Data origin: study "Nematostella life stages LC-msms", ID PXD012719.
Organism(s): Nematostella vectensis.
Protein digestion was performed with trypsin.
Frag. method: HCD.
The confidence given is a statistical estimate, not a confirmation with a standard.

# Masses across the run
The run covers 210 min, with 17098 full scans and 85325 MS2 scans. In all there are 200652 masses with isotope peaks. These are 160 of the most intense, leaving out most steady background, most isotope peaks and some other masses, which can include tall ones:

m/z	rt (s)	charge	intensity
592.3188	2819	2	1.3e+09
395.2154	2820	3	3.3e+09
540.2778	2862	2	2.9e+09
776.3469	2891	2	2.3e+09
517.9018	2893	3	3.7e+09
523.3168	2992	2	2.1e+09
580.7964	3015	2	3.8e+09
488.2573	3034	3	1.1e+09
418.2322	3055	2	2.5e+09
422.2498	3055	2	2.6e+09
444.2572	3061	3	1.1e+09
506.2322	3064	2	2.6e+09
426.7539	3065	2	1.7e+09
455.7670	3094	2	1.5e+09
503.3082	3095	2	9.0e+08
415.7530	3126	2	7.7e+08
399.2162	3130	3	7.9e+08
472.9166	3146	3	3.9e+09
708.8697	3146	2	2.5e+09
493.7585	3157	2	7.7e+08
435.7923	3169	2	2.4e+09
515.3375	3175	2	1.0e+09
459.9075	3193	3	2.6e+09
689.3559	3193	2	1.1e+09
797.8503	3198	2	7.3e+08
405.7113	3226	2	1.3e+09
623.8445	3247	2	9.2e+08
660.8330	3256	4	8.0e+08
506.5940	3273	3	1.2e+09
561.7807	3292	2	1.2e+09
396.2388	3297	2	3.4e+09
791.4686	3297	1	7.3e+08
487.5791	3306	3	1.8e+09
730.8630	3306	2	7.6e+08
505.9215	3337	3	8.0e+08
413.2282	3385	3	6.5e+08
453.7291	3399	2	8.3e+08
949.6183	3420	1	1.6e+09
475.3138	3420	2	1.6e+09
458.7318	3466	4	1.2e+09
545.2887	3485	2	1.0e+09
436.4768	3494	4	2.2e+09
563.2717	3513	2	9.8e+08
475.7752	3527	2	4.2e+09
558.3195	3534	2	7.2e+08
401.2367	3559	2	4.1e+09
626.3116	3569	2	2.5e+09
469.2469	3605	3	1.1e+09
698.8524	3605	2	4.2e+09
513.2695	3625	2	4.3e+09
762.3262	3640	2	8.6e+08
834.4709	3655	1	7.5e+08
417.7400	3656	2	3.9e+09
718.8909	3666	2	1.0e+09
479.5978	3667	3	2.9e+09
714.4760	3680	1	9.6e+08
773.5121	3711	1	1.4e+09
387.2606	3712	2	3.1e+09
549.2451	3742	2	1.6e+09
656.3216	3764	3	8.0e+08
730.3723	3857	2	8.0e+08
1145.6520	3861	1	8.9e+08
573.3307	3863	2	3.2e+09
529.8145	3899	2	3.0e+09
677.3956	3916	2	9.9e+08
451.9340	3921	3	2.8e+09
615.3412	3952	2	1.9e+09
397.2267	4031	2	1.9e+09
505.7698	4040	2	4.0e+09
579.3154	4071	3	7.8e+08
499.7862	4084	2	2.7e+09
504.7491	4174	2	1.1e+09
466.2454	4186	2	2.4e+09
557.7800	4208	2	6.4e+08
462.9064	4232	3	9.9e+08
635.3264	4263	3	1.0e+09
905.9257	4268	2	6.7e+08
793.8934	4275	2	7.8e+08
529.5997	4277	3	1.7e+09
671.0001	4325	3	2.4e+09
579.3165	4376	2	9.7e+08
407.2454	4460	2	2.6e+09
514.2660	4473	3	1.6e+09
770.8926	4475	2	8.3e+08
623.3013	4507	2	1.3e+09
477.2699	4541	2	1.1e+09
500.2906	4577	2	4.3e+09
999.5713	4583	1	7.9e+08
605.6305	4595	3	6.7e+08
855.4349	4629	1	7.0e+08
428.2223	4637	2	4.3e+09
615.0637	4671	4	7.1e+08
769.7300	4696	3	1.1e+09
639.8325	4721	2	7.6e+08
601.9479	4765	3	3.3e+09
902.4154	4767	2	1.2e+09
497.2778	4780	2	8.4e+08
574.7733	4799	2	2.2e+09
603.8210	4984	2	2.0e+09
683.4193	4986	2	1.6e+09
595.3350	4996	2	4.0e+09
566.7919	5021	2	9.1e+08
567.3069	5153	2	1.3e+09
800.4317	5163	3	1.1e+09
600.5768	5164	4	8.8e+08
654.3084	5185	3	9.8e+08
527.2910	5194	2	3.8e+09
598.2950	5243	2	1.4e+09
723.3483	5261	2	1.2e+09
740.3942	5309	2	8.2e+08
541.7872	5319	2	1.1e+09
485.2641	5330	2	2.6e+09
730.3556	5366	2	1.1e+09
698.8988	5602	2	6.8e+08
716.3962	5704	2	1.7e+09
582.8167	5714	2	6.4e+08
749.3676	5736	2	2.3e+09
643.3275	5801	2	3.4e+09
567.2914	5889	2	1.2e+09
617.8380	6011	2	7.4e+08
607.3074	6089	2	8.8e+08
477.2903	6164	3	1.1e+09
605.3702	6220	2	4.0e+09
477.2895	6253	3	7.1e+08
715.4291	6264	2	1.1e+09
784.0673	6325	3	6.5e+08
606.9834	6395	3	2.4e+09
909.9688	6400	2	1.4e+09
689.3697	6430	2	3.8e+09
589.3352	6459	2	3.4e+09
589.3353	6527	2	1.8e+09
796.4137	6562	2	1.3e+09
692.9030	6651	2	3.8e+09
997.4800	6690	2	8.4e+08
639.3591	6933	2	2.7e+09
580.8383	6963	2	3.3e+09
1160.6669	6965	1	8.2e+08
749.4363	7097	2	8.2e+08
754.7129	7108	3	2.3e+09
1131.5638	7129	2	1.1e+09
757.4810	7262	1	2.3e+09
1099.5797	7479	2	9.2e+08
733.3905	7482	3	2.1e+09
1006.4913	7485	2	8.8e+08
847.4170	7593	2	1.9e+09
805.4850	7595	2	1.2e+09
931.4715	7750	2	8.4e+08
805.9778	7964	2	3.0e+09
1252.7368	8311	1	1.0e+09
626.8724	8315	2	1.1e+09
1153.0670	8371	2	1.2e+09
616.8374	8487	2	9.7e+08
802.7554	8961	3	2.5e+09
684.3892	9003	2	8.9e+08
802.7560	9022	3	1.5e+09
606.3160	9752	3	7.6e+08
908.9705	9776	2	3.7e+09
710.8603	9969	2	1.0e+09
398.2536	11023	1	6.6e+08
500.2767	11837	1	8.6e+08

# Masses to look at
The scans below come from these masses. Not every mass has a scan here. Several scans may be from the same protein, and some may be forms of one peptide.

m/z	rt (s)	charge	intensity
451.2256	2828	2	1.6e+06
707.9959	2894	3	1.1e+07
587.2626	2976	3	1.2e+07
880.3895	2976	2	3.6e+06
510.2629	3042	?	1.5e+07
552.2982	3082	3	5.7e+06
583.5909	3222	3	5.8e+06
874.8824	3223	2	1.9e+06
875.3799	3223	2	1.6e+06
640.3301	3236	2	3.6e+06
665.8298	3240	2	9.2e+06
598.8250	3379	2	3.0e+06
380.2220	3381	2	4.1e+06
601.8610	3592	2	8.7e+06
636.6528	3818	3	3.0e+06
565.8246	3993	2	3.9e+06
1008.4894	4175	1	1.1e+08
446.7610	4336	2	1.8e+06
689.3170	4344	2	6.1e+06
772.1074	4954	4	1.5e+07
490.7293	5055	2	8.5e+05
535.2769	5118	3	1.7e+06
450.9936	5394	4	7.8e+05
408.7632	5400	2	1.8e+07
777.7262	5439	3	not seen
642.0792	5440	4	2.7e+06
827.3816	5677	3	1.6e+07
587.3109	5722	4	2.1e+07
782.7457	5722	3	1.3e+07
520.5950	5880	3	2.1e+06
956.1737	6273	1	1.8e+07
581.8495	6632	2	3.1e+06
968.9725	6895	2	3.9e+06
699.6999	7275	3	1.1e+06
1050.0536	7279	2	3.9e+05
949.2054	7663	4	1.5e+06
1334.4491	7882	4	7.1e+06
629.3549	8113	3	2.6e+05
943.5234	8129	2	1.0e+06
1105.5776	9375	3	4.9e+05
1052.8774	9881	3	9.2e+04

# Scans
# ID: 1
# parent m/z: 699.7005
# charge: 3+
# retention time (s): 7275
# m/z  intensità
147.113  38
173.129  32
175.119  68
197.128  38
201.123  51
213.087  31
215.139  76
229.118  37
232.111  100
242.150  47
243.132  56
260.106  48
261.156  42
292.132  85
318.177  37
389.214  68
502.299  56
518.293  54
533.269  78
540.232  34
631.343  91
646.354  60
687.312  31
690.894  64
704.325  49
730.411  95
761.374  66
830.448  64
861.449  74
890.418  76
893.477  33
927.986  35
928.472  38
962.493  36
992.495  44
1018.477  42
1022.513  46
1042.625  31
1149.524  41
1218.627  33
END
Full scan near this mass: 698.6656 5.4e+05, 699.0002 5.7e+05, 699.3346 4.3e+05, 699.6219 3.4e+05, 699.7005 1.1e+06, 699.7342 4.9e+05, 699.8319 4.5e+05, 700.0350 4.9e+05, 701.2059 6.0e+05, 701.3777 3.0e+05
Assigned peaks: 147.113 (y1), 215.139 (a2), 242.150 (int LGA), 243.132 (b2), 261.156 (y2), 389.214 (y4), 502.299 (y5), 631.343 (y6), 730.411 (y7), 861.449 (y8), 893.477 (b8), 927.986 (y17^2), 962.493 (y9), 992.495 (y18^2), 1022.513 (b9), 1218.627 (b11-18)
Sequence: IEGLEHLTELTMVELGANK (0.99)
Protein: Protein phosphatase 1 regulatory subunit 7 (NEMVEDRAFT_v1g181969, A7RU20)

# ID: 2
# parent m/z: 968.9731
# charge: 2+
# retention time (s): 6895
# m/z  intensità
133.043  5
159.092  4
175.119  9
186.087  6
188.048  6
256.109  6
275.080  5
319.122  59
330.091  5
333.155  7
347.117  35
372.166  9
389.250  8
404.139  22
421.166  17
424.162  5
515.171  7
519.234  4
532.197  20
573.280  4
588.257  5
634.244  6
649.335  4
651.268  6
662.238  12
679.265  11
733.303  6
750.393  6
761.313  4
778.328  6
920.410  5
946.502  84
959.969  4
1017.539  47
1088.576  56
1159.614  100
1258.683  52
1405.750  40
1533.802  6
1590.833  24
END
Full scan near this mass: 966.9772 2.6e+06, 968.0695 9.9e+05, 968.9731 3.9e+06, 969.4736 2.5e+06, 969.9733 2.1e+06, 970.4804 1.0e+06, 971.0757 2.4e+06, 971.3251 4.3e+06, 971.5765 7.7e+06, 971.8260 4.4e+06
Assigned peaks: 133.043 (a1), 159.092 (imm. W), 175.119 (y1), 186.087 (int GQ), 319.122 (a2), 333.155 (int GQF), 347.117 (b2), 372.166 (int WGQ), 389.250 (y3), 404.139 (b3), 515.171 (b4-17), 519.234 (int WGQF), 532.197 (b4), 649.335 (y5), 651.268 (a5), 662.238 (b5-17), 679.265 (b5), 761.313 (b6-17), 778.328 (b6), 920.410 (b8), 946.502 (y8), 959.969 (parent-18^2), 1017.539 (y9), 1088.576 (y10), 1159.614 (y11), 1258.683 (y12), 1405.750 (y13), 1533.802 (y14), 1590.833 (y15)
Sequence: C[+57.0215]WGQFVAAAPVTMETLR (0.99)
Protein: long-chain-fatty-acid--CoA ligase (NEMVEDRAFT_v1g231022, A7SW65)

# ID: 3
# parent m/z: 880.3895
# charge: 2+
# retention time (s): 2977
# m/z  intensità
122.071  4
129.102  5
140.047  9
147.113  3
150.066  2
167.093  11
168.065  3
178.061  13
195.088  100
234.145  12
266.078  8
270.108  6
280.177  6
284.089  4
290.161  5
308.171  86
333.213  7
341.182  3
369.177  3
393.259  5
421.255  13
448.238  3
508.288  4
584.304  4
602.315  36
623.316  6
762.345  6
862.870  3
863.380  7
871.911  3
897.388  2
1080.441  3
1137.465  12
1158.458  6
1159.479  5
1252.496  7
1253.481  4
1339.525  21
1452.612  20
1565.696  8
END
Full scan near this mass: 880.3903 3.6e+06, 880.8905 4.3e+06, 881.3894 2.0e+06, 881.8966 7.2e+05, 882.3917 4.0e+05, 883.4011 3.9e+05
Assigned peaks: 129.102 (y1-18), 147.113 (y1), 167.093 (a2), 195.088 (b2), 234.145 (y2), 270.108 (int PGD), 280.177 (a3), 290.161 (b3-18), 308.171 (b3), 333.213 (y3), 369.177 (int PGDV), 393.259 (a4), 421.255 (b4), 448.238 (y4), 508.288 (b5), 584.304 (y6-18), 602.315 (y6), 623.316 (b6), 762.345 (y7), 897.388 (b9), 1080.441 (y10), 1137.465 (y11), 1158.458 (b11), 1252.496 (y12), 1339.525 (y13), 1452.612 (y14), 1565.696 (y15)
Sequence: GHIISDGGC[+57.0215]TC[+57.0215]PGDVSK (0.99)
Protein: GMP reductase (NEMVEDRAFT_v1g227565, A7SWU4)

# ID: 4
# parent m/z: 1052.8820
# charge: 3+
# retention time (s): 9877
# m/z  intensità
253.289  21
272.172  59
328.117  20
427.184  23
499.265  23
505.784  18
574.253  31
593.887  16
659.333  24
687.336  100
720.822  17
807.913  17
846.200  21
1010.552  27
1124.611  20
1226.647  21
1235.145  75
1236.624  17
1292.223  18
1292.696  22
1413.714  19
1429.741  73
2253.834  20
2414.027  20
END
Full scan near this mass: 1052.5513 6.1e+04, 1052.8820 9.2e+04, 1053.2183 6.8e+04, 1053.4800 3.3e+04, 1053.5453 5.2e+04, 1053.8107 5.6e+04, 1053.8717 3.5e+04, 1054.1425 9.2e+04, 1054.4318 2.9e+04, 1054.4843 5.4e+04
Assigned peaks: 328.117 (int PDD), 427.184 (int PDDV), 499.265 (y4), 574.253 (b5), 687.336 (b6), 1010.552 (b9), 1124.611 (y10), 1226.647 (y23-17^2), 1235.145 (y23^2), 1429.741 (y13)
Sequence: FPDDVIPIIAANMDTIGTFELAQALSQHK via the M+1 peak (0.60); or other (0.40)
Protein: GMP reductase (NEMVEDRAFT_v1g227565, A7SWU4), if the peptide is right

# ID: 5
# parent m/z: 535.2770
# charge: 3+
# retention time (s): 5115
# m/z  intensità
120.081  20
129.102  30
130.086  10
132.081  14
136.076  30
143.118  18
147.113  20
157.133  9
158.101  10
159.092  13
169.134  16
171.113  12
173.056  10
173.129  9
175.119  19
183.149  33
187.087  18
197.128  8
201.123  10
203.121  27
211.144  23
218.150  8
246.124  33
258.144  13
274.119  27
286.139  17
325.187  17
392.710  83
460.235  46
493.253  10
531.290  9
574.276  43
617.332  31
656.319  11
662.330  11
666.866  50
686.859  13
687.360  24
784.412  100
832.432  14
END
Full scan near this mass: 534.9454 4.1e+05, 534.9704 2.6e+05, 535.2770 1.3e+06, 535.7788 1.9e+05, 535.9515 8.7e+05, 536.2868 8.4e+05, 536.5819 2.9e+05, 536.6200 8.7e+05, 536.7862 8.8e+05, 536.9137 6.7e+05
Assigned peaks: 175.119 (y1), 203.121 (a2), 686.859 (y12^2), 687.360 (y12^2 iso1)
Sequence: MVADVLDEVQKAER via the M+1 peak (0.40); or DWQKVTIDNPSTAK via the M+1 peak (0.15); or other (0.45)
The fragments do not clearly separate these candidates.
Protein: Chromodomain-helicase-DNA-binding protein 1-like protein (NEMVEDRAFT_v1g135257, A7SWF7), if the peptide is right

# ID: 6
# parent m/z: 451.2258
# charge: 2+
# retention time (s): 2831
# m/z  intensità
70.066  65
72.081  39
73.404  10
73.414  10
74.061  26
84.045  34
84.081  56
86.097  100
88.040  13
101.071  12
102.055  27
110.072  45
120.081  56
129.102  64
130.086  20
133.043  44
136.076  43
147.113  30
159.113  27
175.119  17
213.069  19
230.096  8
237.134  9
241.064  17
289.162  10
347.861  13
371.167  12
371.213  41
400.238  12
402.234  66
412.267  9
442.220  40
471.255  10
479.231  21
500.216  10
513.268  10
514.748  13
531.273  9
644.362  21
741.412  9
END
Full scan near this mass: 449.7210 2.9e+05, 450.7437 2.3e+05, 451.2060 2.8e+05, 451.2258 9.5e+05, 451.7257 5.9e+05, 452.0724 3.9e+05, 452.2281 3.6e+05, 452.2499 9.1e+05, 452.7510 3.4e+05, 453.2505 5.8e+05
Assigned peaks: 70.066 (imm. P), 74.061 (imm. T), 84.045 (imm. E-18), 84.081 (imm. K-17), 86.097 (imm. L/I), 102.055 (imm. E), 129.102 (y1-18), 130.086 (y1-17), 133.043 (a1), 147.113 (y1), 230.096 (a2), 371.213 (y7^2), 402.234 (y4), 442.220 (parent-18^2), 500.216 (b4), 513.268 (y5-18), 531.273 (y5), 644.362 (y6), 741.412 (y7)
Sequence: C[+57.0215]PLEPGTK (0.99)
Protein: Niemann-Pick type C2 sterol transporter 1 (npc2-1, A0A977T6V9)

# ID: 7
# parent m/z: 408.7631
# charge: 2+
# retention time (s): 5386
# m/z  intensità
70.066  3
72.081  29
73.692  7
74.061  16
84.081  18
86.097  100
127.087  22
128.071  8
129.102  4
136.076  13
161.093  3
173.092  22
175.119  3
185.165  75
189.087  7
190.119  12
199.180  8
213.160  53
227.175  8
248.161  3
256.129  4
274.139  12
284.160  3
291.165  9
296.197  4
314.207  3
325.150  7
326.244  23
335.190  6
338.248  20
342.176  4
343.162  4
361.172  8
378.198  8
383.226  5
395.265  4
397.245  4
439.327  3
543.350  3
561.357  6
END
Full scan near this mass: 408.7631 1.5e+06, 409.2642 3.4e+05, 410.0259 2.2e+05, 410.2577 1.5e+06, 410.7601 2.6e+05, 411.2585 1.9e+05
Assigned peaks: 72.081 (imm. V), 84.081 (imm. K-17), 86.097 (imm. L/I), 129.102 (y1-18), 185.165 (a2), 199.180 (int LI-28), 213.160 (b2), 227.175 (int LI), 274.139 (y3-17), 291.165 (y3), 296.197 (int LSL-18), 314.207 (int LSL), 395.265 (b4-18)
Sequence: VLSLIGSK (0.65); or other (0.35)
Protein: Chromodomain-helicase-DNA-binding protein 1-like protein (NEMVEDRAFT_v1g135257, A7SWF7), if the peptide is right

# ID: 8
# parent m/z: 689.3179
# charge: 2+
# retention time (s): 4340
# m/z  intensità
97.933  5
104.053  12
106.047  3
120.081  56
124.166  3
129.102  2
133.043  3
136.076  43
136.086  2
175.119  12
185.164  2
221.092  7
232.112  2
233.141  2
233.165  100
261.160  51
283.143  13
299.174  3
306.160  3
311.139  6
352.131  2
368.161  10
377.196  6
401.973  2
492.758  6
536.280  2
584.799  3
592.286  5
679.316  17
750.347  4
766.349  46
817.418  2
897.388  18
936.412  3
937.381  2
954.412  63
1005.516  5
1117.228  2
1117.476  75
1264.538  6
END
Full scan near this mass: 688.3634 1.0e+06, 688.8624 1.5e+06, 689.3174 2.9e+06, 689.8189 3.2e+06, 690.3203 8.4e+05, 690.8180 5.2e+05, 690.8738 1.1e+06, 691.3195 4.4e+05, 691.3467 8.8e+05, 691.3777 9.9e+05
Assigned peaks: 104.053 (imm. M), 120.081 (imm. F), 136.076 (imm. Y), 175.119 (y1), 221.092 (int YG), 233.165 (a2), 261.160 (b2), 283.143 (int FY-28), 306.160 (y2), 311.139 (int FY), 352.131 (int YGM), 368.161 (int FYG), 377.196 (y3), 592.286 (y5), 679.316 (y6), 766.349 (y7), 897.388 (y8), 937.381 (y9-17), 954.412 (y9), 1117.476 (y10), 1264.538 (y11)
Sequence: IFYGMSSNTAMR (0.99)
Protein: GMP reductase (NEMVEDRAFT_v1g227565, A7SWU4)

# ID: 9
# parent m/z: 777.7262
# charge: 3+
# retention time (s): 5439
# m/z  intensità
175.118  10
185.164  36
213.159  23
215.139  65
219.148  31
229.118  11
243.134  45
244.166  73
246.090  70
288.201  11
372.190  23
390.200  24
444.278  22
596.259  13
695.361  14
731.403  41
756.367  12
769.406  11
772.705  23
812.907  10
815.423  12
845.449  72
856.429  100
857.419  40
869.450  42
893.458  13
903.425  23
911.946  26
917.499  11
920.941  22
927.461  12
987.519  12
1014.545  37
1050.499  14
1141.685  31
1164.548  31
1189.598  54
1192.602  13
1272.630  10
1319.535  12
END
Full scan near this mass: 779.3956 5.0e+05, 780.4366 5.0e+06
Assigned peaks: 215.139 (a2), 243.134 (b2), 244.166 (y2), 372.190 (b3-18), 390.200 (b3), 444.278 (y4), 856.429 (y16^2), 911.946 (y17-18^2), 920.941 (y17^2), 1272.630 (y12)
Sequence: ELFVEPENVDAAKQEADSLPK via the M+2 peak (0.90)
Protein: Uncharacterized protein (NEMVEDRAFT_v1g231946, A7RKZ0)

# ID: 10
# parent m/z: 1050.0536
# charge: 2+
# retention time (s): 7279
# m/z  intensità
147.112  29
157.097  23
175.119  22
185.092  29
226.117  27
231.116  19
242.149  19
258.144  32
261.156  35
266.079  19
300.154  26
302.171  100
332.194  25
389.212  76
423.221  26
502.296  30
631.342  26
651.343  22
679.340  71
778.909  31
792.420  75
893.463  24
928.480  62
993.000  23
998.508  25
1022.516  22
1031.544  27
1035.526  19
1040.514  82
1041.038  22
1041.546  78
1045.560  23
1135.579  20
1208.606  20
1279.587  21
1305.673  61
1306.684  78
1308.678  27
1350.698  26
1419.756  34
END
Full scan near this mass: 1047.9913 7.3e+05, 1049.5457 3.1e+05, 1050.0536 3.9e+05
Assigned peaks: 147.112 (y1), 242.149 (int LGA), 261.156 (y2), 300.154 (b3), 332.194 (y3), 389.212 (y4), 502.296 (y5), 631.342 (y6), 651.343 (a6), 679.340 (b6), 792.420 (b7), 893.463 (b8), 1022.516 (b9), 1135.579 (b10), 1305.673 (y12), 1306.684 (y12 iso1)
Sequence: IEGLEHLTELTMVELGANK via the M+2 peak (0.99)
Protein: Protein phosphatase 1 regulatory subunit 7 (NEMVEDRAFT_v1g181969, A7RU20)

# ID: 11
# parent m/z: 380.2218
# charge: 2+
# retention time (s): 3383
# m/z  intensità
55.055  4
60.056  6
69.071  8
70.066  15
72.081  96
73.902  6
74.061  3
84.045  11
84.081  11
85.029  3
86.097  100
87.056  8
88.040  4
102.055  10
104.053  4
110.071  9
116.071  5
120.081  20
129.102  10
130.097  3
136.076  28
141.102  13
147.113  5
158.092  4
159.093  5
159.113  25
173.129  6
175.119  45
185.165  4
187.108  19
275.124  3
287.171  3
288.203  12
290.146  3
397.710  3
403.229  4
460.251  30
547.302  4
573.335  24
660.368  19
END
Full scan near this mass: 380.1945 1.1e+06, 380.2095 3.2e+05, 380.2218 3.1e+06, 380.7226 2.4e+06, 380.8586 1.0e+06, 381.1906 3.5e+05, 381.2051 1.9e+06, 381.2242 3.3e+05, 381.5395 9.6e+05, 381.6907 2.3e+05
Assigned peaks: 72.081 (imm. V), 86.097 (imm. L/I), 88.040 (imm. D), 158.092 (y1-17), 159.113 (a2), 175.119 (y1), 187.108 (b2), 287.171 (y5^2), 290.146 (y2), 403.229 (y3), 460.251 (y4), 573.335 (y5), 660.368 (y6)
Sequence: VSLGLDR (0.99)
Protein: long-chain-fatty-acid--CoA ligase (NEMVEDRAFT_v1g231022, A7SW65)

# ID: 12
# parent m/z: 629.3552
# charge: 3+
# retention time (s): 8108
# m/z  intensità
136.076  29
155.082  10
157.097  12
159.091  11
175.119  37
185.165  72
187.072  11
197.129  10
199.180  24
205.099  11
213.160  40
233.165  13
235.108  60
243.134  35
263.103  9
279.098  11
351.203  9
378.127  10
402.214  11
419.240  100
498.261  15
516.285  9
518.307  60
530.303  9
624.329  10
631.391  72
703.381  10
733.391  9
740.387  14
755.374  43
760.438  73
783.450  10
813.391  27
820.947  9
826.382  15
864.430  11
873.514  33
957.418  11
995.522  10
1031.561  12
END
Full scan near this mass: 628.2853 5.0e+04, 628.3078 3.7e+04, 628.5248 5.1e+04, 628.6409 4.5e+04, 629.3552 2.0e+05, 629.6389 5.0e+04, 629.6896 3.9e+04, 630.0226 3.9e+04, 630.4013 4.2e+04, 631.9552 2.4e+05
Assigned peaks: 155.082 (int PG), 175.119 (y1), 185.165 (a2), 197.129 (int VP), 213.160 (b2), 243.134 (int EL), 402.214 (y3-17), 419.240 (y3), 516.285 (b5), 518.307 (y4), 631.391 (y5), 760.438 (y6), 783.450 (b8), 873.514 (y7), 995.522 (b10-18)
Sequence: VLTMAPGLTELEIVPFR (0.99)
Protein: Uncharacterized protein (NEMVEDRAFT_v1g231946, A7RKZ0)

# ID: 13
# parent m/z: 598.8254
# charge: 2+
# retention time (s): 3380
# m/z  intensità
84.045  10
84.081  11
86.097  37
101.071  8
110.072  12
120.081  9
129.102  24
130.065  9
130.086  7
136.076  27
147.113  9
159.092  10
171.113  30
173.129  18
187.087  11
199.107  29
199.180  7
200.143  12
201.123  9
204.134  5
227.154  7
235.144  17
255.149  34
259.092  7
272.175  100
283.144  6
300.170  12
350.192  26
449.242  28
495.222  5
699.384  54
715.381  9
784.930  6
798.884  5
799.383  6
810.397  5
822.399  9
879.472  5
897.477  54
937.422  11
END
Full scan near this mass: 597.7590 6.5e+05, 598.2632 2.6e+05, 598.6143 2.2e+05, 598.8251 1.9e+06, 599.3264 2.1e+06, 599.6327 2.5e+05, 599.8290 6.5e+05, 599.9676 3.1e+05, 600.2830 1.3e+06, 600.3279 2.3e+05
Assigned peaks: 84.045 (imm. Q-17), 84.081 (imm. K-17), 86.097 (imm. L/I), 101.071 (imm. Q), 129.102 (y1-18), 130.086 (y1-17), 147.113 (y1), 159.092 (imm. W), 171.113 (int PT-28), 199.107 (int PT), 272.175 (a2), 300.170 (b2), 350.192 (y6^2), 449.242 (y8^2), 699.384 (y6), 879.472 (y8-18), 897.477 (y8)
Sequence: WIPTPQQAQK (0.90)
Protein: DNA-directed RNA polymerases I and III subunit RPAC1 (NEMVEDRAFT_v1g122262, A7SL38)

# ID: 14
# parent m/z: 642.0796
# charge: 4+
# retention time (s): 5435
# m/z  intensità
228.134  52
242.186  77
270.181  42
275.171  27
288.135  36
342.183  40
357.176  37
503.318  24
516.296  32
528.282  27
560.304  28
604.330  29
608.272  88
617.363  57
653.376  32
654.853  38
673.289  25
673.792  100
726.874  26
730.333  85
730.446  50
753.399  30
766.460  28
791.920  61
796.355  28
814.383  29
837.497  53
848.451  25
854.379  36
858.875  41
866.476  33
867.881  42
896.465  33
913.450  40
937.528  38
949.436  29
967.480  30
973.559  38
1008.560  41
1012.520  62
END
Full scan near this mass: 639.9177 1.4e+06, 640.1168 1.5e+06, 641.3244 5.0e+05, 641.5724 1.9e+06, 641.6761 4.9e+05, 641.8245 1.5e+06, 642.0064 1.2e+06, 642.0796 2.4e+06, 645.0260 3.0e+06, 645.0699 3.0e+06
Assigned peaks: 275.171 (y3), 288.135 (b3), 560.304 (y11-17^2), 604.330 (y12^2), 654.853 (y13^2), 753.399 (y7), 854.379 (b8), 866.476 (y8), 937.528 (y9), 967.480 (b9), 1008.560 (y10)
Sequence: GVMISHDNITWTAQAALNHVQAGK via the M+3 peak (0.90)
Protein: long-chain-fatty-acid--CoA ligase (NEMVEDRAFT_v1g231022, A7SW65)

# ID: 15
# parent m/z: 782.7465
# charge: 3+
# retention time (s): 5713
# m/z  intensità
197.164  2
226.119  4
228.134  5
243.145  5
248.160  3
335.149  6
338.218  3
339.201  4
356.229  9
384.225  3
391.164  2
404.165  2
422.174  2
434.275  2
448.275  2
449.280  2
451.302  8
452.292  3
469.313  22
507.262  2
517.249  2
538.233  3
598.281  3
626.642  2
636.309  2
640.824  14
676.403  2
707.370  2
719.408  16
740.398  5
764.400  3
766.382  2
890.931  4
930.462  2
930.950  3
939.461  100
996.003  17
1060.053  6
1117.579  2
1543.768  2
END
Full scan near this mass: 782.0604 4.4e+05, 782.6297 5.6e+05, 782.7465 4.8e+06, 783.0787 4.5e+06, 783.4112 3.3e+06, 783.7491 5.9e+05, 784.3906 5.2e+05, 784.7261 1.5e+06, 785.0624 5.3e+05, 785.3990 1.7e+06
Assigned peaks: 228.134 (b2), 243.145 (int NK), 335.149 (y2), 338.218 (b3-18), 339.201 (b3-17), 356.229 (b3), 451.302 (b4-18), 469.313 (b4), 598.281 (int PGSLQD), 640.824 (y10^2), 890.931 (y15^2), 930.462 (y16-18^2), 930.950 (y16-17^2), 939.461 (y16^2), 996.003 (y17^2), 1060.053 (y18^2)
Sequence: INKLPGSLQDIRELAYAEC[+57.0215]R (0.40); or other (0.60)

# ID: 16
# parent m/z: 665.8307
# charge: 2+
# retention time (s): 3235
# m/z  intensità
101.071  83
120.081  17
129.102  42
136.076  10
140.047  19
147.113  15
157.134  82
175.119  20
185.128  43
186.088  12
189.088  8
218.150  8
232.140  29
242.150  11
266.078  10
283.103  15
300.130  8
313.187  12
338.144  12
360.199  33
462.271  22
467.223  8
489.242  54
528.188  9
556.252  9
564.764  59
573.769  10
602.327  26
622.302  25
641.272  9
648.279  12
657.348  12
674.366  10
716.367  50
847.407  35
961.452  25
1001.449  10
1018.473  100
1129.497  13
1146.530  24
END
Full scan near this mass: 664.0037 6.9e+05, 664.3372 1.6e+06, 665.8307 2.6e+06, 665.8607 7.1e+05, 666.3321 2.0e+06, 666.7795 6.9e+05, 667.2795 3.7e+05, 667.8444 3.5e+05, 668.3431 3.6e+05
Assigned peaks: 101.071 (imm. Q), 157.134 (a2), 175.119 (y1), 185.128 (b2), 186.088 (int QG), 232.140 (y2), 242.150 (int LQ), 300.130 (int QGN), 313.187 (b3), 360.199 (y3), 467.223 (b5-17), 489.242 (y4), 564.764 (y10-18^2), 573.769 (y10^2), 602.327 (y5), 716.367 (y6), 847.407 (y7), 961.452 (y8), 1001.449 (y9-17), 1018.473 (y9), 1129.497 (y10-17), 1146.530 (y10)
Sequence: ALQGNMNIEQGR (0.99)
Protein: long-chain-fatty-acid--CoA ligase (NEMVEDRAFT_v1g231022, A7SW65)

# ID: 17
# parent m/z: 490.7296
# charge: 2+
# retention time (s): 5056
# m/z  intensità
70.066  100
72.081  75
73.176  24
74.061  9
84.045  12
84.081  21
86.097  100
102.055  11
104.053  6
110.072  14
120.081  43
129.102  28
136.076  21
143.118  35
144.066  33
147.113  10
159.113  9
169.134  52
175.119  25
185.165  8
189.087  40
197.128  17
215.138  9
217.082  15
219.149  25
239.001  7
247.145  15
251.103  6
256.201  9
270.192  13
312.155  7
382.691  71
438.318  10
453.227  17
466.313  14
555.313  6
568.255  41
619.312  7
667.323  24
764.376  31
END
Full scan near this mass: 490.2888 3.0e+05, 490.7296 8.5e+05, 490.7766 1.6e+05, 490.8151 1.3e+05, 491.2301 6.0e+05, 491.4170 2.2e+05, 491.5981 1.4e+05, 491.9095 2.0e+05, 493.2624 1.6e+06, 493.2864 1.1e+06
Assigned peaks: 70.066 (imm. P), 72.081 (imm. V), 74.061 (imm. T), 104.053 (imm. M), 120.081 (imm. F), 169.134 (int PV-28), 175.119 (y1), 189.087 (a2), 197.128 (int PV), 217.082 (b2), 312.155 (int PVD), 382.691 (y6^2), 453.227 (y3), 568.255 (y4), 667.323 (y5), 764.376 (y6)
Sequence: DTPVDMFR (0.99)
Protein: Major facilitator superfamily (MFS) profile domain-containing protein (NEMVEDRAFT_v1g165851, A7S356)

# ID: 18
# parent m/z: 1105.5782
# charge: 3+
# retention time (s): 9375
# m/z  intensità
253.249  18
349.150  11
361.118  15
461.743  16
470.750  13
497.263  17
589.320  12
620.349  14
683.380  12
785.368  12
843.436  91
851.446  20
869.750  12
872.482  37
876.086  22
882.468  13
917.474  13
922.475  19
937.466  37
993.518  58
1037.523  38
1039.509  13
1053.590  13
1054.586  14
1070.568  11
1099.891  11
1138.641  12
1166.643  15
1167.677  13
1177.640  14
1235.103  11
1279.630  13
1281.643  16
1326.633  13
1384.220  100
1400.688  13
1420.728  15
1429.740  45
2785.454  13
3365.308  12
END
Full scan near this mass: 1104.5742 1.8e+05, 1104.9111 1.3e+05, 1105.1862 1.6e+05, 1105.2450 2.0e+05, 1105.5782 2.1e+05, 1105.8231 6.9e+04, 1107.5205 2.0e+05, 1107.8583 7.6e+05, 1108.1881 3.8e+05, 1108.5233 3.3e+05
Assigned peaks: 361.118 (int NMD), 461.743 (b8-18^2), 470.750 (b8^2), 683.380 (y6), 843.436 (b7), 882.468 (y8), 922.475 (b8-18), 1053.590 (b9), 1054.586 (b9 iso1), 1166.643 (b10), 1429.740 (y13)
Sequence: RFPDDVIPIIAANMDTIGTFELAQALSQHK via the M+3 peak (0.60); or other (0.40)
Protein: GMP reductase (NEMVEDRAFT_v1g227565, A7SWU4), if the peptide is right

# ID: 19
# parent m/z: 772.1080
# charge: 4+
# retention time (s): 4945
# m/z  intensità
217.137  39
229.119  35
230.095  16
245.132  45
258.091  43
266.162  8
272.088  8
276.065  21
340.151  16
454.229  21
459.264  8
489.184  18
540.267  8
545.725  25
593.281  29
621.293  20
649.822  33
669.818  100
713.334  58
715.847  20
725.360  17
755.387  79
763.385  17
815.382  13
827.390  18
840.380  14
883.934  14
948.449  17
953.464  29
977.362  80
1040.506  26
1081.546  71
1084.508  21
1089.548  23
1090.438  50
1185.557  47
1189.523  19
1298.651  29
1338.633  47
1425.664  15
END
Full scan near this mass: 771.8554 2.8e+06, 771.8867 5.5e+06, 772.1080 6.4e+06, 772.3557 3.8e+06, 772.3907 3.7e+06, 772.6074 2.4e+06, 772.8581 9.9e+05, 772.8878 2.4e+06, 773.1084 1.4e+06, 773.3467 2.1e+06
Assigned peaks: 229.119 (int VE), 230.095 (int PC[+57.0215]-28), 258.091 (int PC[+57.0215]), 266.162 (y2-18), 276.065 (b2), 489.184 (b10^2), 545.725 (b11^2), 621.293 (y10^2), 669.818 (y11^2), 713.334 (y12^2), 755.387 (y6), 827.390 (y14^2), 883.934 (y15^2), 948.449 (y16^2), 977.362 (b10), 1081.546 (y9), 1090.438 (b11), 1189.523 (b12), 1338.633 (y11), 1425.664 (y12)
Sequence: DC[+57.0215]SGGKGEGEIVELDISPC[+57.0215]PTQPC[+57.0215]TLHK via the M+1 peak (0.90)
Protein: Niemann-Pick type C2 sterol transporter 1 (npc2-1, A0A977T6V9)

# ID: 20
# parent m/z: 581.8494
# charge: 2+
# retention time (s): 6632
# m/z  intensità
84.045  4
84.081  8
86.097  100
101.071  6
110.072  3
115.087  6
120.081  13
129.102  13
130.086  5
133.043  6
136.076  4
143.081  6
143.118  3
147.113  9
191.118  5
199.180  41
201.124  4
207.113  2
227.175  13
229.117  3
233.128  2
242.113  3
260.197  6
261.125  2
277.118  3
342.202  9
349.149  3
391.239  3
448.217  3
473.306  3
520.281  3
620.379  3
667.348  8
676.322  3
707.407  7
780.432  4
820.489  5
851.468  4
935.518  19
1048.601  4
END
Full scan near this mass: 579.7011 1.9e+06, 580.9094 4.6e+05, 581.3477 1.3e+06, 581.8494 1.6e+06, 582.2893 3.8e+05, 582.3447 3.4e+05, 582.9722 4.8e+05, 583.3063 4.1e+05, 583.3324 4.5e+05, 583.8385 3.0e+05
Assigned peaks: 84.081 (imm. K-17), 86.097 (imm. L/I), 120.081 (imm. F), 129.102 (y1-18), 130.086 (y1-17), 147.113 (y1), 199.180 (a2), 201.124 (int LS), 227.175 (b2), 229.117 (int LD), 260.197 (y2), 342.202 (b3), 349.149 (int SFN), 448.217 (int SFNV), 473.306 (y4), 620.379 (y5), 707.407 (y6), 820.489 (y7), 935.518 (y8), 1048.601 (y9)
Sequence: ILDLSFNVIK via the M+1 peak (0.99)
Protein: Protein phosphatase 1 regulatory subunit 7 (NEMVEDRAFT_v1g181969, A7RU20)

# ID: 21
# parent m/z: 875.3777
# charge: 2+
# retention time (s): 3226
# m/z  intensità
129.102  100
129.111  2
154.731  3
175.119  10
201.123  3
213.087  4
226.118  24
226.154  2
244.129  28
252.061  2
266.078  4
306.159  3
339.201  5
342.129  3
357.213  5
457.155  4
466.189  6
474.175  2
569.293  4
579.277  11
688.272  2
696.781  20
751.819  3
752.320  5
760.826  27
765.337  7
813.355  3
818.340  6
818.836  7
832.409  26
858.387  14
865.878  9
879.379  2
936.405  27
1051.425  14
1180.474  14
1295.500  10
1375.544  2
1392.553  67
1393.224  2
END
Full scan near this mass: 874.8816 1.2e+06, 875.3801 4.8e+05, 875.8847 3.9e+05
Assigned peaks: 175.119 (y1), 201.123 (a2), 213.087 (int PD), 226.154 (int KP), 244.129 (int DK), 306.159 (y2), 339.201 (b3-18), 342.129 (int PDE), 357.213 (b3), 457.155 (int PDED), 466.189 (y3), 569.293 (b5), 579.277 (y4), 688.272 (y12-17^2), 696.781 (y12^2), 751.819 (y13-18^2), 752.320 (y13-17^2), 760.826 (y13^2), 765.337 (y6), 813.355 (b7), 818.340 (y14^2), 818.836 (y14^2 iso1), 865.878 (parent-18^2), 879.379 (y7), 936.405 (y8), 1051.425 (y9), 1180.474 (y10), 1295.500 (y11), 1392.553 (y12)
Sequence: IDKPDEDGNGELC[+57.0215]MR via the M+1 peak (0.90)
Protein: long-chain-fatty-acid--CoA ligase (NEMVEDRAFT_v1g231022, A7SW65)

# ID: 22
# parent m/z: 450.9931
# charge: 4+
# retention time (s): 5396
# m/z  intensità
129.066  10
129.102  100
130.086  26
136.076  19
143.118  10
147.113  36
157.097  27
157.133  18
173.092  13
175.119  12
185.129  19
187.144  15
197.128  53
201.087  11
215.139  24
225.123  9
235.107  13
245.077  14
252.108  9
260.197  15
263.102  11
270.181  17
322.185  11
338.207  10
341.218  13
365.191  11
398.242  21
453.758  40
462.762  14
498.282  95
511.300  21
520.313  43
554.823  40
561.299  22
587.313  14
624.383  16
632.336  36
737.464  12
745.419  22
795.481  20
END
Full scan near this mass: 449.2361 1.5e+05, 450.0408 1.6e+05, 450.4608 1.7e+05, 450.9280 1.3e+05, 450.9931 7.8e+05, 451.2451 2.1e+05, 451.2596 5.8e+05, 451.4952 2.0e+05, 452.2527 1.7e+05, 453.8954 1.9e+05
Assigned peaks: 129.102 (y1-18), 130.086 (y1-17), 147.113 (y1), 260.197 (y2), 511.300 (y4), 624.383 (y5), 737.464 (y6)
Sequence: IKTNTDFDELINHLK (0.90)
Protein: Uncharacterized protein (NEMVEDRAFT_v1g245598, A7SJ55)

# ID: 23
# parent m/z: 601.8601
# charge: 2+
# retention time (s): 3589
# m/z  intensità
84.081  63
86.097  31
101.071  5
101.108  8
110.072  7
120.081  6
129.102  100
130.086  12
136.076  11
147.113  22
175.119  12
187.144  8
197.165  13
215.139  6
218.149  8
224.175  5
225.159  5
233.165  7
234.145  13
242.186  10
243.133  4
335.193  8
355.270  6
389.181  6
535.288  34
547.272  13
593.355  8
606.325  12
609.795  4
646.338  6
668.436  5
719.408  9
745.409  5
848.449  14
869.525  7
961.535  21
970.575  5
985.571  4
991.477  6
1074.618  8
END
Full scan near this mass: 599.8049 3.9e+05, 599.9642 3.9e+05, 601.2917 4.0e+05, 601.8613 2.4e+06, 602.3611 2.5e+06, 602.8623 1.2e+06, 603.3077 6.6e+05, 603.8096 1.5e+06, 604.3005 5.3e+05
Assigned peaks: 84.081 (imm. K-17), 86.097 (imm. L/I), 101.071 (imm. Q), 101.108 (a1), 129.102 (y1-18), 130.086 (y1-17), 147.113 (y1), 224.175 (b2-18), 225.159 (b2-17), 234.145 (y2), 242.186 (b2), 961.535 (y9), 1074.618 (y10)
Sequence: KLEAATQKVSK (0.85); or other (0.15)
Protein: Centrosomal protein of 290kDa coiled-coil region domain-containing protein (NEMVEDRAFT_v1g105650, A7S5V4)

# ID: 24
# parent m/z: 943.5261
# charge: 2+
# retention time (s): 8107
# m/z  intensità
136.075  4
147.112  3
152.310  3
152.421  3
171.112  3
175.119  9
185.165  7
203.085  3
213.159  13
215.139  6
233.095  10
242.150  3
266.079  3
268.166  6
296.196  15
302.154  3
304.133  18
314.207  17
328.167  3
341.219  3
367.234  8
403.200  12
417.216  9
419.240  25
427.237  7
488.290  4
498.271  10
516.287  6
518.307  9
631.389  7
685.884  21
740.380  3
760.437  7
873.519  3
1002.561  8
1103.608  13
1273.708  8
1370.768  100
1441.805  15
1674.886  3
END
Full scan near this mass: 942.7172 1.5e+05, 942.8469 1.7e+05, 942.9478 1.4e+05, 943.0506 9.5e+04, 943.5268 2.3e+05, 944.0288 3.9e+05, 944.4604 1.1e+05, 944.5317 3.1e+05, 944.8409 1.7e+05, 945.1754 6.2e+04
The same neutral mass as scan 12, in a different charge state and at about the same time. The peaks in common include that scan's b2, b5, y1, y3, y4, y5, y6 and y7.
Assigned peaks: 171.112 (int GL), 175.119 (y1), 185.165 (a2), 203.085 (int MA), 213.159 (b2), 215.139 (int LT), 233.095 (int TM), 268.166 (int PGL), 296.196 (b3-18), 304.133 (int TMA), 314.207 (b3), 417.216 (int LTMA), 419.240 (y3), 427.237 (b4-18), 488.290 (a5), 498.271 (b5-18), 516.287 (b5), 518.307 (y4), 631.389 (y5), 685.884 (y12^2), 760.437 (y6), 873.519 (y7), 1002.561 (y8), 1103.608 (y9), 1273.708 (y11), 1370.768 (y12), 1441.805 (y13)
Sequence: VLTMAPGLTELEIVPFR (0.99)
Protein: Uncharacterized protein (NEMVEDRAFT_v1g231946, A7RKZ0)

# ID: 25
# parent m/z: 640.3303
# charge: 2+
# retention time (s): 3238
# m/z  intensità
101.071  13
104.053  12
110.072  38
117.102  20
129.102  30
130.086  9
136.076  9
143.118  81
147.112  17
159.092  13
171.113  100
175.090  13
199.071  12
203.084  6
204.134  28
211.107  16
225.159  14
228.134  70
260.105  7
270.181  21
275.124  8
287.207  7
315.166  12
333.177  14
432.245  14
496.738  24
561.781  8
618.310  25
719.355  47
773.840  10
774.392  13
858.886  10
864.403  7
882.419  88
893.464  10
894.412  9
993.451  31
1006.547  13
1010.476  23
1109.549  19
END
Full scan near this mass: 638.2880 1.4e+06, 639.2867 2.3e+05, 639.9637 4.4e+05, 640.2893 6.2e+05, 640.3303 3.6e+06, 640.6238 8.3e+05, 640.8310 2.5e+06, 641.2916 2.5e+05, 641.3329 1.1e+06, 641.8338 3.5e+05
Assigned peaks: 101.071 (imm. Q), 129.102 (y1-18), 130.086 (y1-17), 136.076 (imm. Y), 143.118 (a2), 147.112 (y1), 171.113 (b2), 204.134 (y2), 228.134 (int VQ), 270.181 (b3), 315.166 (y3-18), 333.177 (y3), 432.245 (y4), 496.738 (y9-18^2), 618.310 (y6), 719.355 (y7), 864.403 (y8-18), 882.419 (y8), 993.451 (y9-17), 1010.476 (y9), 1109.549 (y10)
Sequence: AVVQYTGEVEGK (0.99)
Protein: long-chain-fatty-acid--CoA ligase (NEMVEDRAFT_v1g231022, A7SW65)

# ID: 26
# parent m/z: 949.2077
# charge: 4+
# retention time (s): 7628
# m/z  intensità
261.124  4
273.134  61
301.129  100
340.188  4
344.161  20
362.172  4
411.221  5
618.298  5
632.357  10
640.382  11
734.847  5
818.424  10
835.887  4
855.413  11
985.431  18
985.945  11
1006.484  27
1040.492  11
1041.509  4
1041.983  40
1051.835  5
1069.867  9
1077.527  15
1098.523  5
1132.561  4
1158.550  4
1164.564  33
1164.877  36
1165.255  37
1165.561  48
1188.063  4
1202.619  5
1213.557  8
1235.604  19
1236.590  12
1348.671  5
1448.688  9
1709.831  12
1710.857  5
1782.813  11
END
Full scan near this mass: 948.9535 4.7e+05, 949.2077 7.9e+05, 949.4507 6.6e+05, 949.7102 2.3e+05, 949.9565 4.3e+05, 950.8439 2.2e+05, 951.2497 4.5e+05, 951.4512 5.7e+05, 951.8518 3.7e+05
Assigned peaks: 261.124 (int YP), 273.134 (a2), 301.129 (b2), 340.188 (int PIE), 344.161 (int PYT-18), 362.172 (int PYT), 411.221 (int PIEA), 618.298 (y12^2), 632.357 (y5), 818.424 (y7), 855.413 (y16^2), 985.431 (b17^2), 1006.484 (y9), 1041.983 (b18^2), 1077.527 (y10), 1164.564 (y11), 1165.561 (y11 iso1), 1213.557 (b21-18^2), 1235.604 (y12), 1348.671 (y13), 1709.831 (y16)
Sequence: HYPIEAWAEFASEHSDVLPYTIASAGMADKDLEK via the M+2 peak (0.90)
Protein: GMP reductase (NEMVEDRAFT_v1g227565, A7SWU4)

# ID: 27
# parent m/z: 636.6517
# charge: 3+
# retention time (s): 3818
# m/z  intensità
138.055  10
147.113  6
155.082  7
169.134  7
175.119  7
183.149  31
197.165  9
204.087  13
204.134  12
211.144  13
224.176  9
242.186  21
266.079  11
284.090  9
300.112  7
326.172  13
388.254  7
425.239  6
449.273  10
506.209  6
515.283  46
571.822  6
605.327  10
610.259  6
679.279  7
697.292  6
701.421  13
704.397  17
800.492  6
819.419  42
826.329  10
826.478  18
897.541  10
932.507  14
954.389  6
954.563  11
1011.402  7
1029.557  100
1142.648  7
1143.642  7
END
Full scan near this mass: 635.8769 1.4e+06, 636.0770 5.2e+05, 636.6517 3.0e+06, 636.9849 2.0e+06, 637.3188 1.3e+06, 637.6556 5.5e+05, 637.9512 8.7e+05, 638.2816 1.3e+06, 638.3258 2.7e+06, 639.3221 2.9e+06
Assigned peaks: 147.113 (y1), 204.134 (y2), 326.172 (int PVE), 388.254 (y4), 449.273 (y9^2), 506.209 (b10^2), 610.259 (b6), 679.279 (b7-18), 697.292 (b7), 701.421 (y7), 800.492 (y8), 826.329 (b8), 897.541 (y9), 954.389 (b9), 954.563 (y10), 1011.402 (b10)
Sequence: HVN[+0.9840]GNSSEQGPVEAIAIGK (0.80); or HVNGN[+0.9840]SSEQGPVEAIAIGK (0.15)
Localization is not certain.
Protein: Ammonium transporter (NEMVEDRAFT_v1g158535, A7RH04)

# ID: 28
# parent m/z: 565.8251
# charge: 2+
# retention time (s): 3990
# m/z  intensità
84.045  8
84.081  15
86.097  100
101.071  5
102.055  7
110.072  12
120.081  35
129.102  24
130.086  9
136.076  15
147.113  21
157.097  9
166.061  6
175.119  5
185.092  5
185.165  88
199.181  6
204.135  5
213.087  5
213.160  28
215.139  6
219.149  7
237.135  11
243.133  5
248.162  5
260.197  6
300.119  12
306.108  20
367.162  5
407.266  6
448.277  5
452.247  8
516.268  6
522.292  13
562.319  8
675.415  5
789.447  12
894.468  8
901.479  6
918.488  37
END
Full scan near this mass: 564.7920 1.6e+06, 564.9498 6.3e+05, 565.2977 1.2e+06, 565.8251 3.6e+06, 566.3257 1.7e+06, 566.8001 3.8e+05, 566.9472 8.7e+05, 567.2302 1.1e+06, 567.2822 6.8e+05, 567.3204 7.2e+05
Assigned peaks: 84.045 (imm. E-18), 84.081 (imm. K-17), 86.097 (imm. L/I), 102.055 (imm. E), 129.102 (y1-18), 130.086 (y1-17), 147.113 (y1), 185.165 (a2), 213.160 (b2), 215.139 (int LT), 243.133 (int IE), 248.162 (y2), 448.277 (y4), 562.319 (y5), 789.447 (y7), 918.488 (y8)
Sequence: VIENLNSLTK (0.99)
Protein: Protein phosphatase 1 regulatory subunit 7 (NEMVEDRAFT_v1g181969, A7RU20)

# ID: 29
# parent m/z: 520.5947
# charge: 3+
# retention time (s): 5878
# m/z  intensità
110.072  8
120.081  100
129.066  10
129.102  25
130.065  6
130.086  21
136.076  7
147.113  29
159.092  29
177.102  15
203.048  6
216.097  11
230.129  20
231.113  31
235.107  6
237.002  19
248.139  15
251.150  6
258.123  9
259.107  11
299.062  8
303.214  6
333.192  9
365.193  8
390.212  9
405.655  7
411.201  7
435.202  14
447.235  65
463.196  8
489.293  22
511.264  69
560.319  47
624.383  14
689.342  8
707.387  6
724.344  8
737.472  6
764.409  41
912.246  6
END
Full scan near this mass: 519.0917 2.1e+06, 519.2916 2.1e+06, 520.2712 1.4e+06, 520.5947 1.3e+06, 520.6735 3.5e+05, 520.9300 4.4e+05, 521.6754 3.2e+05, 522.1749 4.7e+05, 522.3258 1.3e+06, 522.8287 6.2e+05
Against scan 22, this peptide measures about 241.18 Da lighter. Recurring here: scan 22's y1, y5 and y6.
Assigned peaks: 110.072 (imm. H), 120.081 (imm. F), 129.102 (y1-18), 130.086 (y1-17), 147.113 (y1), 216.097 (b2), 365.193 (int INH), 624.383 (y5), 737.472 (y6)
Sequence: TNTDFDELINHLK (0.90)
Protein: Uncharacterized protein (NEMVEDRAFT_v1g245598, A7SJ55)

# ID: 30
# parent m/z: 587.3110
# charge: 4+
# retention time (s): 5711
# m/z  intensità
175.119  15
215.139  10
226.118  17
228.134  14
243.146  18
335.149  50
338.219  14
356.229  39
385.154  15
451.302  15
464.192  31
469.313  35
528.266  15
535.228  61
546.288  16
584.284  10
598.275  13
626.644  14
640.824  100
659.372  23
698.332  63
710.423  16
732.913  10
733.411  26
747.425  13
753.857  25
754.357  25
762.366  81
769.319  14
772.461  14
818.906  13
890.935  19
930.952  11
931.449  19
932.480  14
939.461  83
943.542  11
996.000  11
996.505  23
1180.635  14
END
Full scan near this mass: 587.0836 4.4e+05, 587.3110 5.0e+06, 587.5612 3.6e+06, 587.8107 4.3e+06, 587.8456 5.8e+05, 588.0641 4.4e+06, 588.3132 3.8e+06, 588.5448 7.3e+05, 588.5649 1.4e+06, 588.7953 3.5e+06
Assigned peaks: 175.119 (y1), 228.134 (b2), 243.146 (int NK), 335.149 (y2), 338.219 (b3-18), 356.229 (b3), 451.302 (b4-18), 464.192 (y3), 469.313 (b4), 535.228 (y4), 584.284 (y9^2), 626.644 (y16^3), 640.824 (y10^2), 698.332 (y11^2), 710.423 (b7), 732.913 (b13^2), 753.857 (y12-17^2), 754.357 (y12-17^2 iso1), 762.366 (y12^2), 818.906 (y13^2), 890.935 (y15^2), 930.952 (y16-17^2), 931.449 (y16-17^2 iso1), 939.461 (y16^2), 996.000 (y17^2), 996.505 (y17^2 iso1)
Sequence: INKLPGSLQDIRELAYAEC[+57.0215]R (0.75); or other (0.25)

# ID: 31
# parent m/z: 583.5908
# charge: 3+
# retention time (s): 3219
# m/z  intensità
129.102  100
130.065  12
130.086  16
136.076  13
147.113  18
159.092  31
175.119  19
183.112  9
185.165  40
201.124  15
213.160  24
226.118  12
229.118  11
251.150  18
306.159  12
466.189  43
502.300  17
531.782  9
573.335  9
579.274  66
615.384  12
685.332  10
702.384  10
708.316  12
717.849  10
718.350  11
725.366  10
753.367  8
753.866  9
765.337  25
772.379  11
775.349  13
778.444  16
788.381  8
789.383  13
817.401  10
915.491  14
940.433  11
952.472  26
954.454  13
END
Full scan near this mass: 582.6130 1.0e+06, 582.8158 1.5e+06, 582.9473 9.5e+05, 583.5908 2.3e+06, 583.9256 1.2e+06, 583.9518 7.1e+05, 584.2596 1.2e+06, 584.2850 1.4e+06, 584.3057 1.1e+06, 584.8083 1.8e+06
Assigned peaks: 175.119 (y1), 201.124 (a2), 229.118 (b2), 306.159 (y2), 466.189 (y3), 579.274 (y4), 708.316 (y5), 765.337 (y6)
Sequence: IDKPDEDGNGELC[+57.0215]MR (0.99)
Protein: long-chain-fatty-acid--CoA ligase (NEMVEDRAFT_v1g231022, A7SW65)

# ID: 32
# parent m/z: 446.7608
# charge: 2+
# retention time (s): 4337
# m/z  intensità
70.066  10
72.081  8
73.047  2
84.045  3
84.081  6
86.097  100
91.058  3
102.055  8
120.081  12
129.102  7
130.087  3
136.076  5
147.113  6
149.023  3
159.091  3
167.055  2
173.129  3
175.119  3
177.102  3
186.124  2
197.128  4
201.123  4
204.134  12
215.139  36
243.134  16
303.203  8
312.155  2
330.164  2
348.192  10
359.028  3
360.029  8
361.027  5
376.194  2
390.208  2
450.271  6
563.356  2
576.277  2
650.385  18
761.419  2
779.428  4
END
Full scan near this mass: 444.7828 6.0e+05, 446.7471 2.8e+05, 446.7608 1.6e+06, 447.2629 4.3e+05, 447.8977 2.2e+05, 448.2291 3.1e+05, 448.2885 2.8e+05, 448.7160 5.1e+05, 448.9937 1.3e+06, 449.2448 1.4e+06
Assigned peaks: 72.081 (imm. V), 84.045 (imm. E-18), 84.081 (imm. K-17), 86.097 (imm. L/I), 102.055 (imm. E), 120.081 (imm. F), 129.102 (y1-18), 130.087 (y1-17), 147.113 (y1), 173.129 (int SL-28), 186.124 (y2-18), 201.123 (int SL), 204.134 (y2), 215.139 (a2), 243.134 (b2), 303.203 (y3), 312.155 (b3-18), 330.164 (b3), 348.192 (int SLF), 450.271 (y4), 563.356 (y5), 650.385 (y6), 761.419 (y7-18), 779.428 (y7)
Sequence: LESLFVGK (0.99)
Protein: Protein phosphatase 1 regulatory subunit 7 (NEMVEDRAFT_v1g181969, A7RU20)

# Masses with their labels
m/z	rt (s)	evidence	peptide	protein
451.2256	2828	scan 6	C[+57.0215]PLEPGTK	npc2-1
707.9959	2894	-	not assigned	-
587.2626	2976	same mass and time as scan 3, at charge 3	GHIISDGGC[+57.0215]TC[+57.0215]PGDVSK	GMP reductase (A7SWU4)
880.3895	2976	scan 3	GHIISDGGC[+57.0215]TC[+57.0215]PGDVSK	GMP reductase (A7SWU4)
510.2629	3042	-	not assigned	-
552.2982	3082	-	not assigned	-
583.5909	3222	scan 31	IDKPDEDGNGELC[+57.0215]MR	long-chain-fatty-acid--CoA ligase (A7SW65)
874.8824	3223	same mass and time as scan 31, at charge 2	IDKPDEDGNGELC[+57.0215]MR	long-chain-fatty-acid--CoA ligase (A7SW65)
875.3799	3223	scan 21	IDKPDEDGNGELC[+57.0215]MR via the M+1 peak	long-chain-fatty-acid--CoA ligase (A7SW65)
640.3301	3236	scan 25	AVVQYTGEVEGK	long-chain-fatty-acid--CoA ligase (A7SW65)
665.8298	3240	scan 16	ALQGNMNIEQGR	long-chain-fatty-acid--CoA ligase (A7SW65)
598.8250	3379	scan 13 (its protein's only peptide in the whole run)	WIPTPQQAQK	DNA-directed RNA polymerases I and III subunit RPAC1 (A7SL38) (rests on one peptide)
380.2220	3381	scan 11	VSLGLDR	long-chain-fatty-acid--CoA ligase (A7SW65)
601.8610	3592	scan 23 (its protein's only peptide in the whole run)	KLEAATQKVSK	Centrosomal protein of 290kDa coiled-coil region domain-containing protein (A7S5V4) (rests on one peptide)
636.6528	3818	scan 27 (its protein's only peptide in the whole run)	HVN[+0.9840]GNSSEQGPVEAIAIGK (site uncertain)	Ammonium transporter (A7RH04) (rests on one peptide)
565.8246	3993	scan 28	VIENLNSLTK	Protein phosphatase 1 regulatory subunit 7 (A7RU20)
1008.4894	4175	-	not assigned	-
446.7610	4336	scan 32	LESLFVGK	Protein phosphatase 1 regulatory subunit 7 (A7RU20)
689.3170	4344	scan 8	IFYGMSSNTAMR	GMP reductase (A7SWU4)
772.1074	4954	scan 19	DC[+57.0215]SGGKGEGEIVELDISPC[+57.0215]PTQPC[+57.0215]TLHK via the M+1 peak	npc2-1
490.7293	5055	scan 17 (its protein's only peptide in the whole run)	DTPVDMFR	Major facilitator superfamily (MFS) profile domain-containing protein (A7S356) (rests on one peptide)
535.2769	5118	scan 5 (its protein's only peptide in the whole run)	MVADVLDEVQKAER via the M+1 peak (only a guess)	Chromodomain-helicase-DNA-binding protein 1-like protein (A7SWF7), if the peptide is right (rests on one peptide)
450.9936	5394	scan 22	IKTNTDFDELINHLK	Uncharacterized protein (A7SJ55)
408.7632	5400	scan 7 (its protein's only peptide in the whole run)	VLSLIGSK (uncertain)	Chromodomain-helicase-DNA-binding protein 1-like protein (A7SWF7), if the peptide is right (rests on one peptide)
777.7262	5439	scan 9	ELFVEPENVDAAKQEADSLPK via the M+2 peak	Uncharacterized protein (A7RKZ0)
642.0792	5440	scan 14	GVMISHDNITWTAQAALNHVQAGK via the M+3 peak	long-chain-fatty-acid--CoA ligase (A7SW65)
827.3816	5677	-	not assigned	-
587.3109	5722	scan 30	INKLPGSLQDIRELAYAEC[+57.0215]R (uncertain)	-
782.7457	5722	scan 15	INKLPGSLQDIRELAYAEC[+57.0215]R (only a guess)	-
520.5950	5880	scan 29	TNTDFDELINHLK	Uncharacterized protein (A7SJ55)
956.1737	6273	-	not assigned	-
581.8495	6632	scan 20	ILDLSFNVIK via the M+1 peak	Protein phosphatase 1 regulatory subunit 7 (A7RU20)
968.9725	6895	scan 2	C[+57.0215]WGQFVAAAPVTMETLR	long-chain-fatty-acid--CoA ligase (A7SW65)
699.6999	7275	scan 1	IEGLEHLTELTMVELGANK	Protein phosphatase 1 regulatory subunit 7 (A7RU20)
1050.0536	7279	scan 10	IEGLEHLTELTMVELGANK via the M+2 peak	Protein phosphatase 1 regulatory subunit 7 (A7RU20)
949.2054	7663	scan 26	HYPIEAWAEFASEHSDVLPYTIASAGMADKDLEK via the M+2 peak	GMP reductase (A7SWU4)
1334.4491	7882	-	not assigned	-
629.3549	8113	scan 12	VLTMAPGLTELEIVPFR	Uncharacterized protein (A7RKZ0)
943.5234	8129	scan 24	VLTMAPGLTELEIVPFR	Uncharacterized protein (A7RKZ0)
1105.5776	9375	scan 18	RFPDDVIPIIAANMDTIGTFELAQALSQHK via the M+3 peak (uncertain)	GMP reductase (A7SWU4), if the peptide is right
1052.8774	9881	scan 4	FPDDVIPIIAANMDTIGTFELAQALSQHK via the M+1 peak (uncertain)	GMP reductase (A7SWU4), if the peptide is right

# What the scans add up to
- Scans 1, 10, 20, 28 and 32: 4 peptides of Protein phosphatase 1 regulatory subunit 7 (NEMVEDRAFT_v1g181969, A7RU20). These scans cover residues 97-116, 130-148 and 161-168 of its 310 residues.
- Scans 2, 11, 14, 16, 21, 25 and 31: 6 peptides of long-chain-fatty-acid--CoA ligase (NEMVEDRAFT_v1g231022, A7SW65). These scans cover residues 95-106, 155-178, 269-280, 298-321 and 367-381 of its 555 residues.
- Scans 3, 8 and 26: 3 peptides of GMP reductase (NEMVEDRAFT_v1g227565, A7SWU4). These scans cover residues 81-114, 216-232 and 267-278 of its 287 residues. Scans 4 and 18 may belong here too.
- Scans 6 and 19: 2 peptides of Niemann-Pick type C2 sterol transporter 1 (npc2-1, A0A977T6V9). These scans cover residues 26-53 and 102-109 of its 151 residues.
- Scans 9, 12 and 24: 2 peptides of Uncharacterized protein (NEMVEDRAFT_v1g231946, A7RKZ0). These scans cover residues 228-248 and 519-535 of its 597 residues.
- Scans 22 and 29: 2 peptides of Uncharacterized protein (NEMVEDRAFT_v1g245598, A7SJ55). These scans cover residues 135-149 of its 259 residues.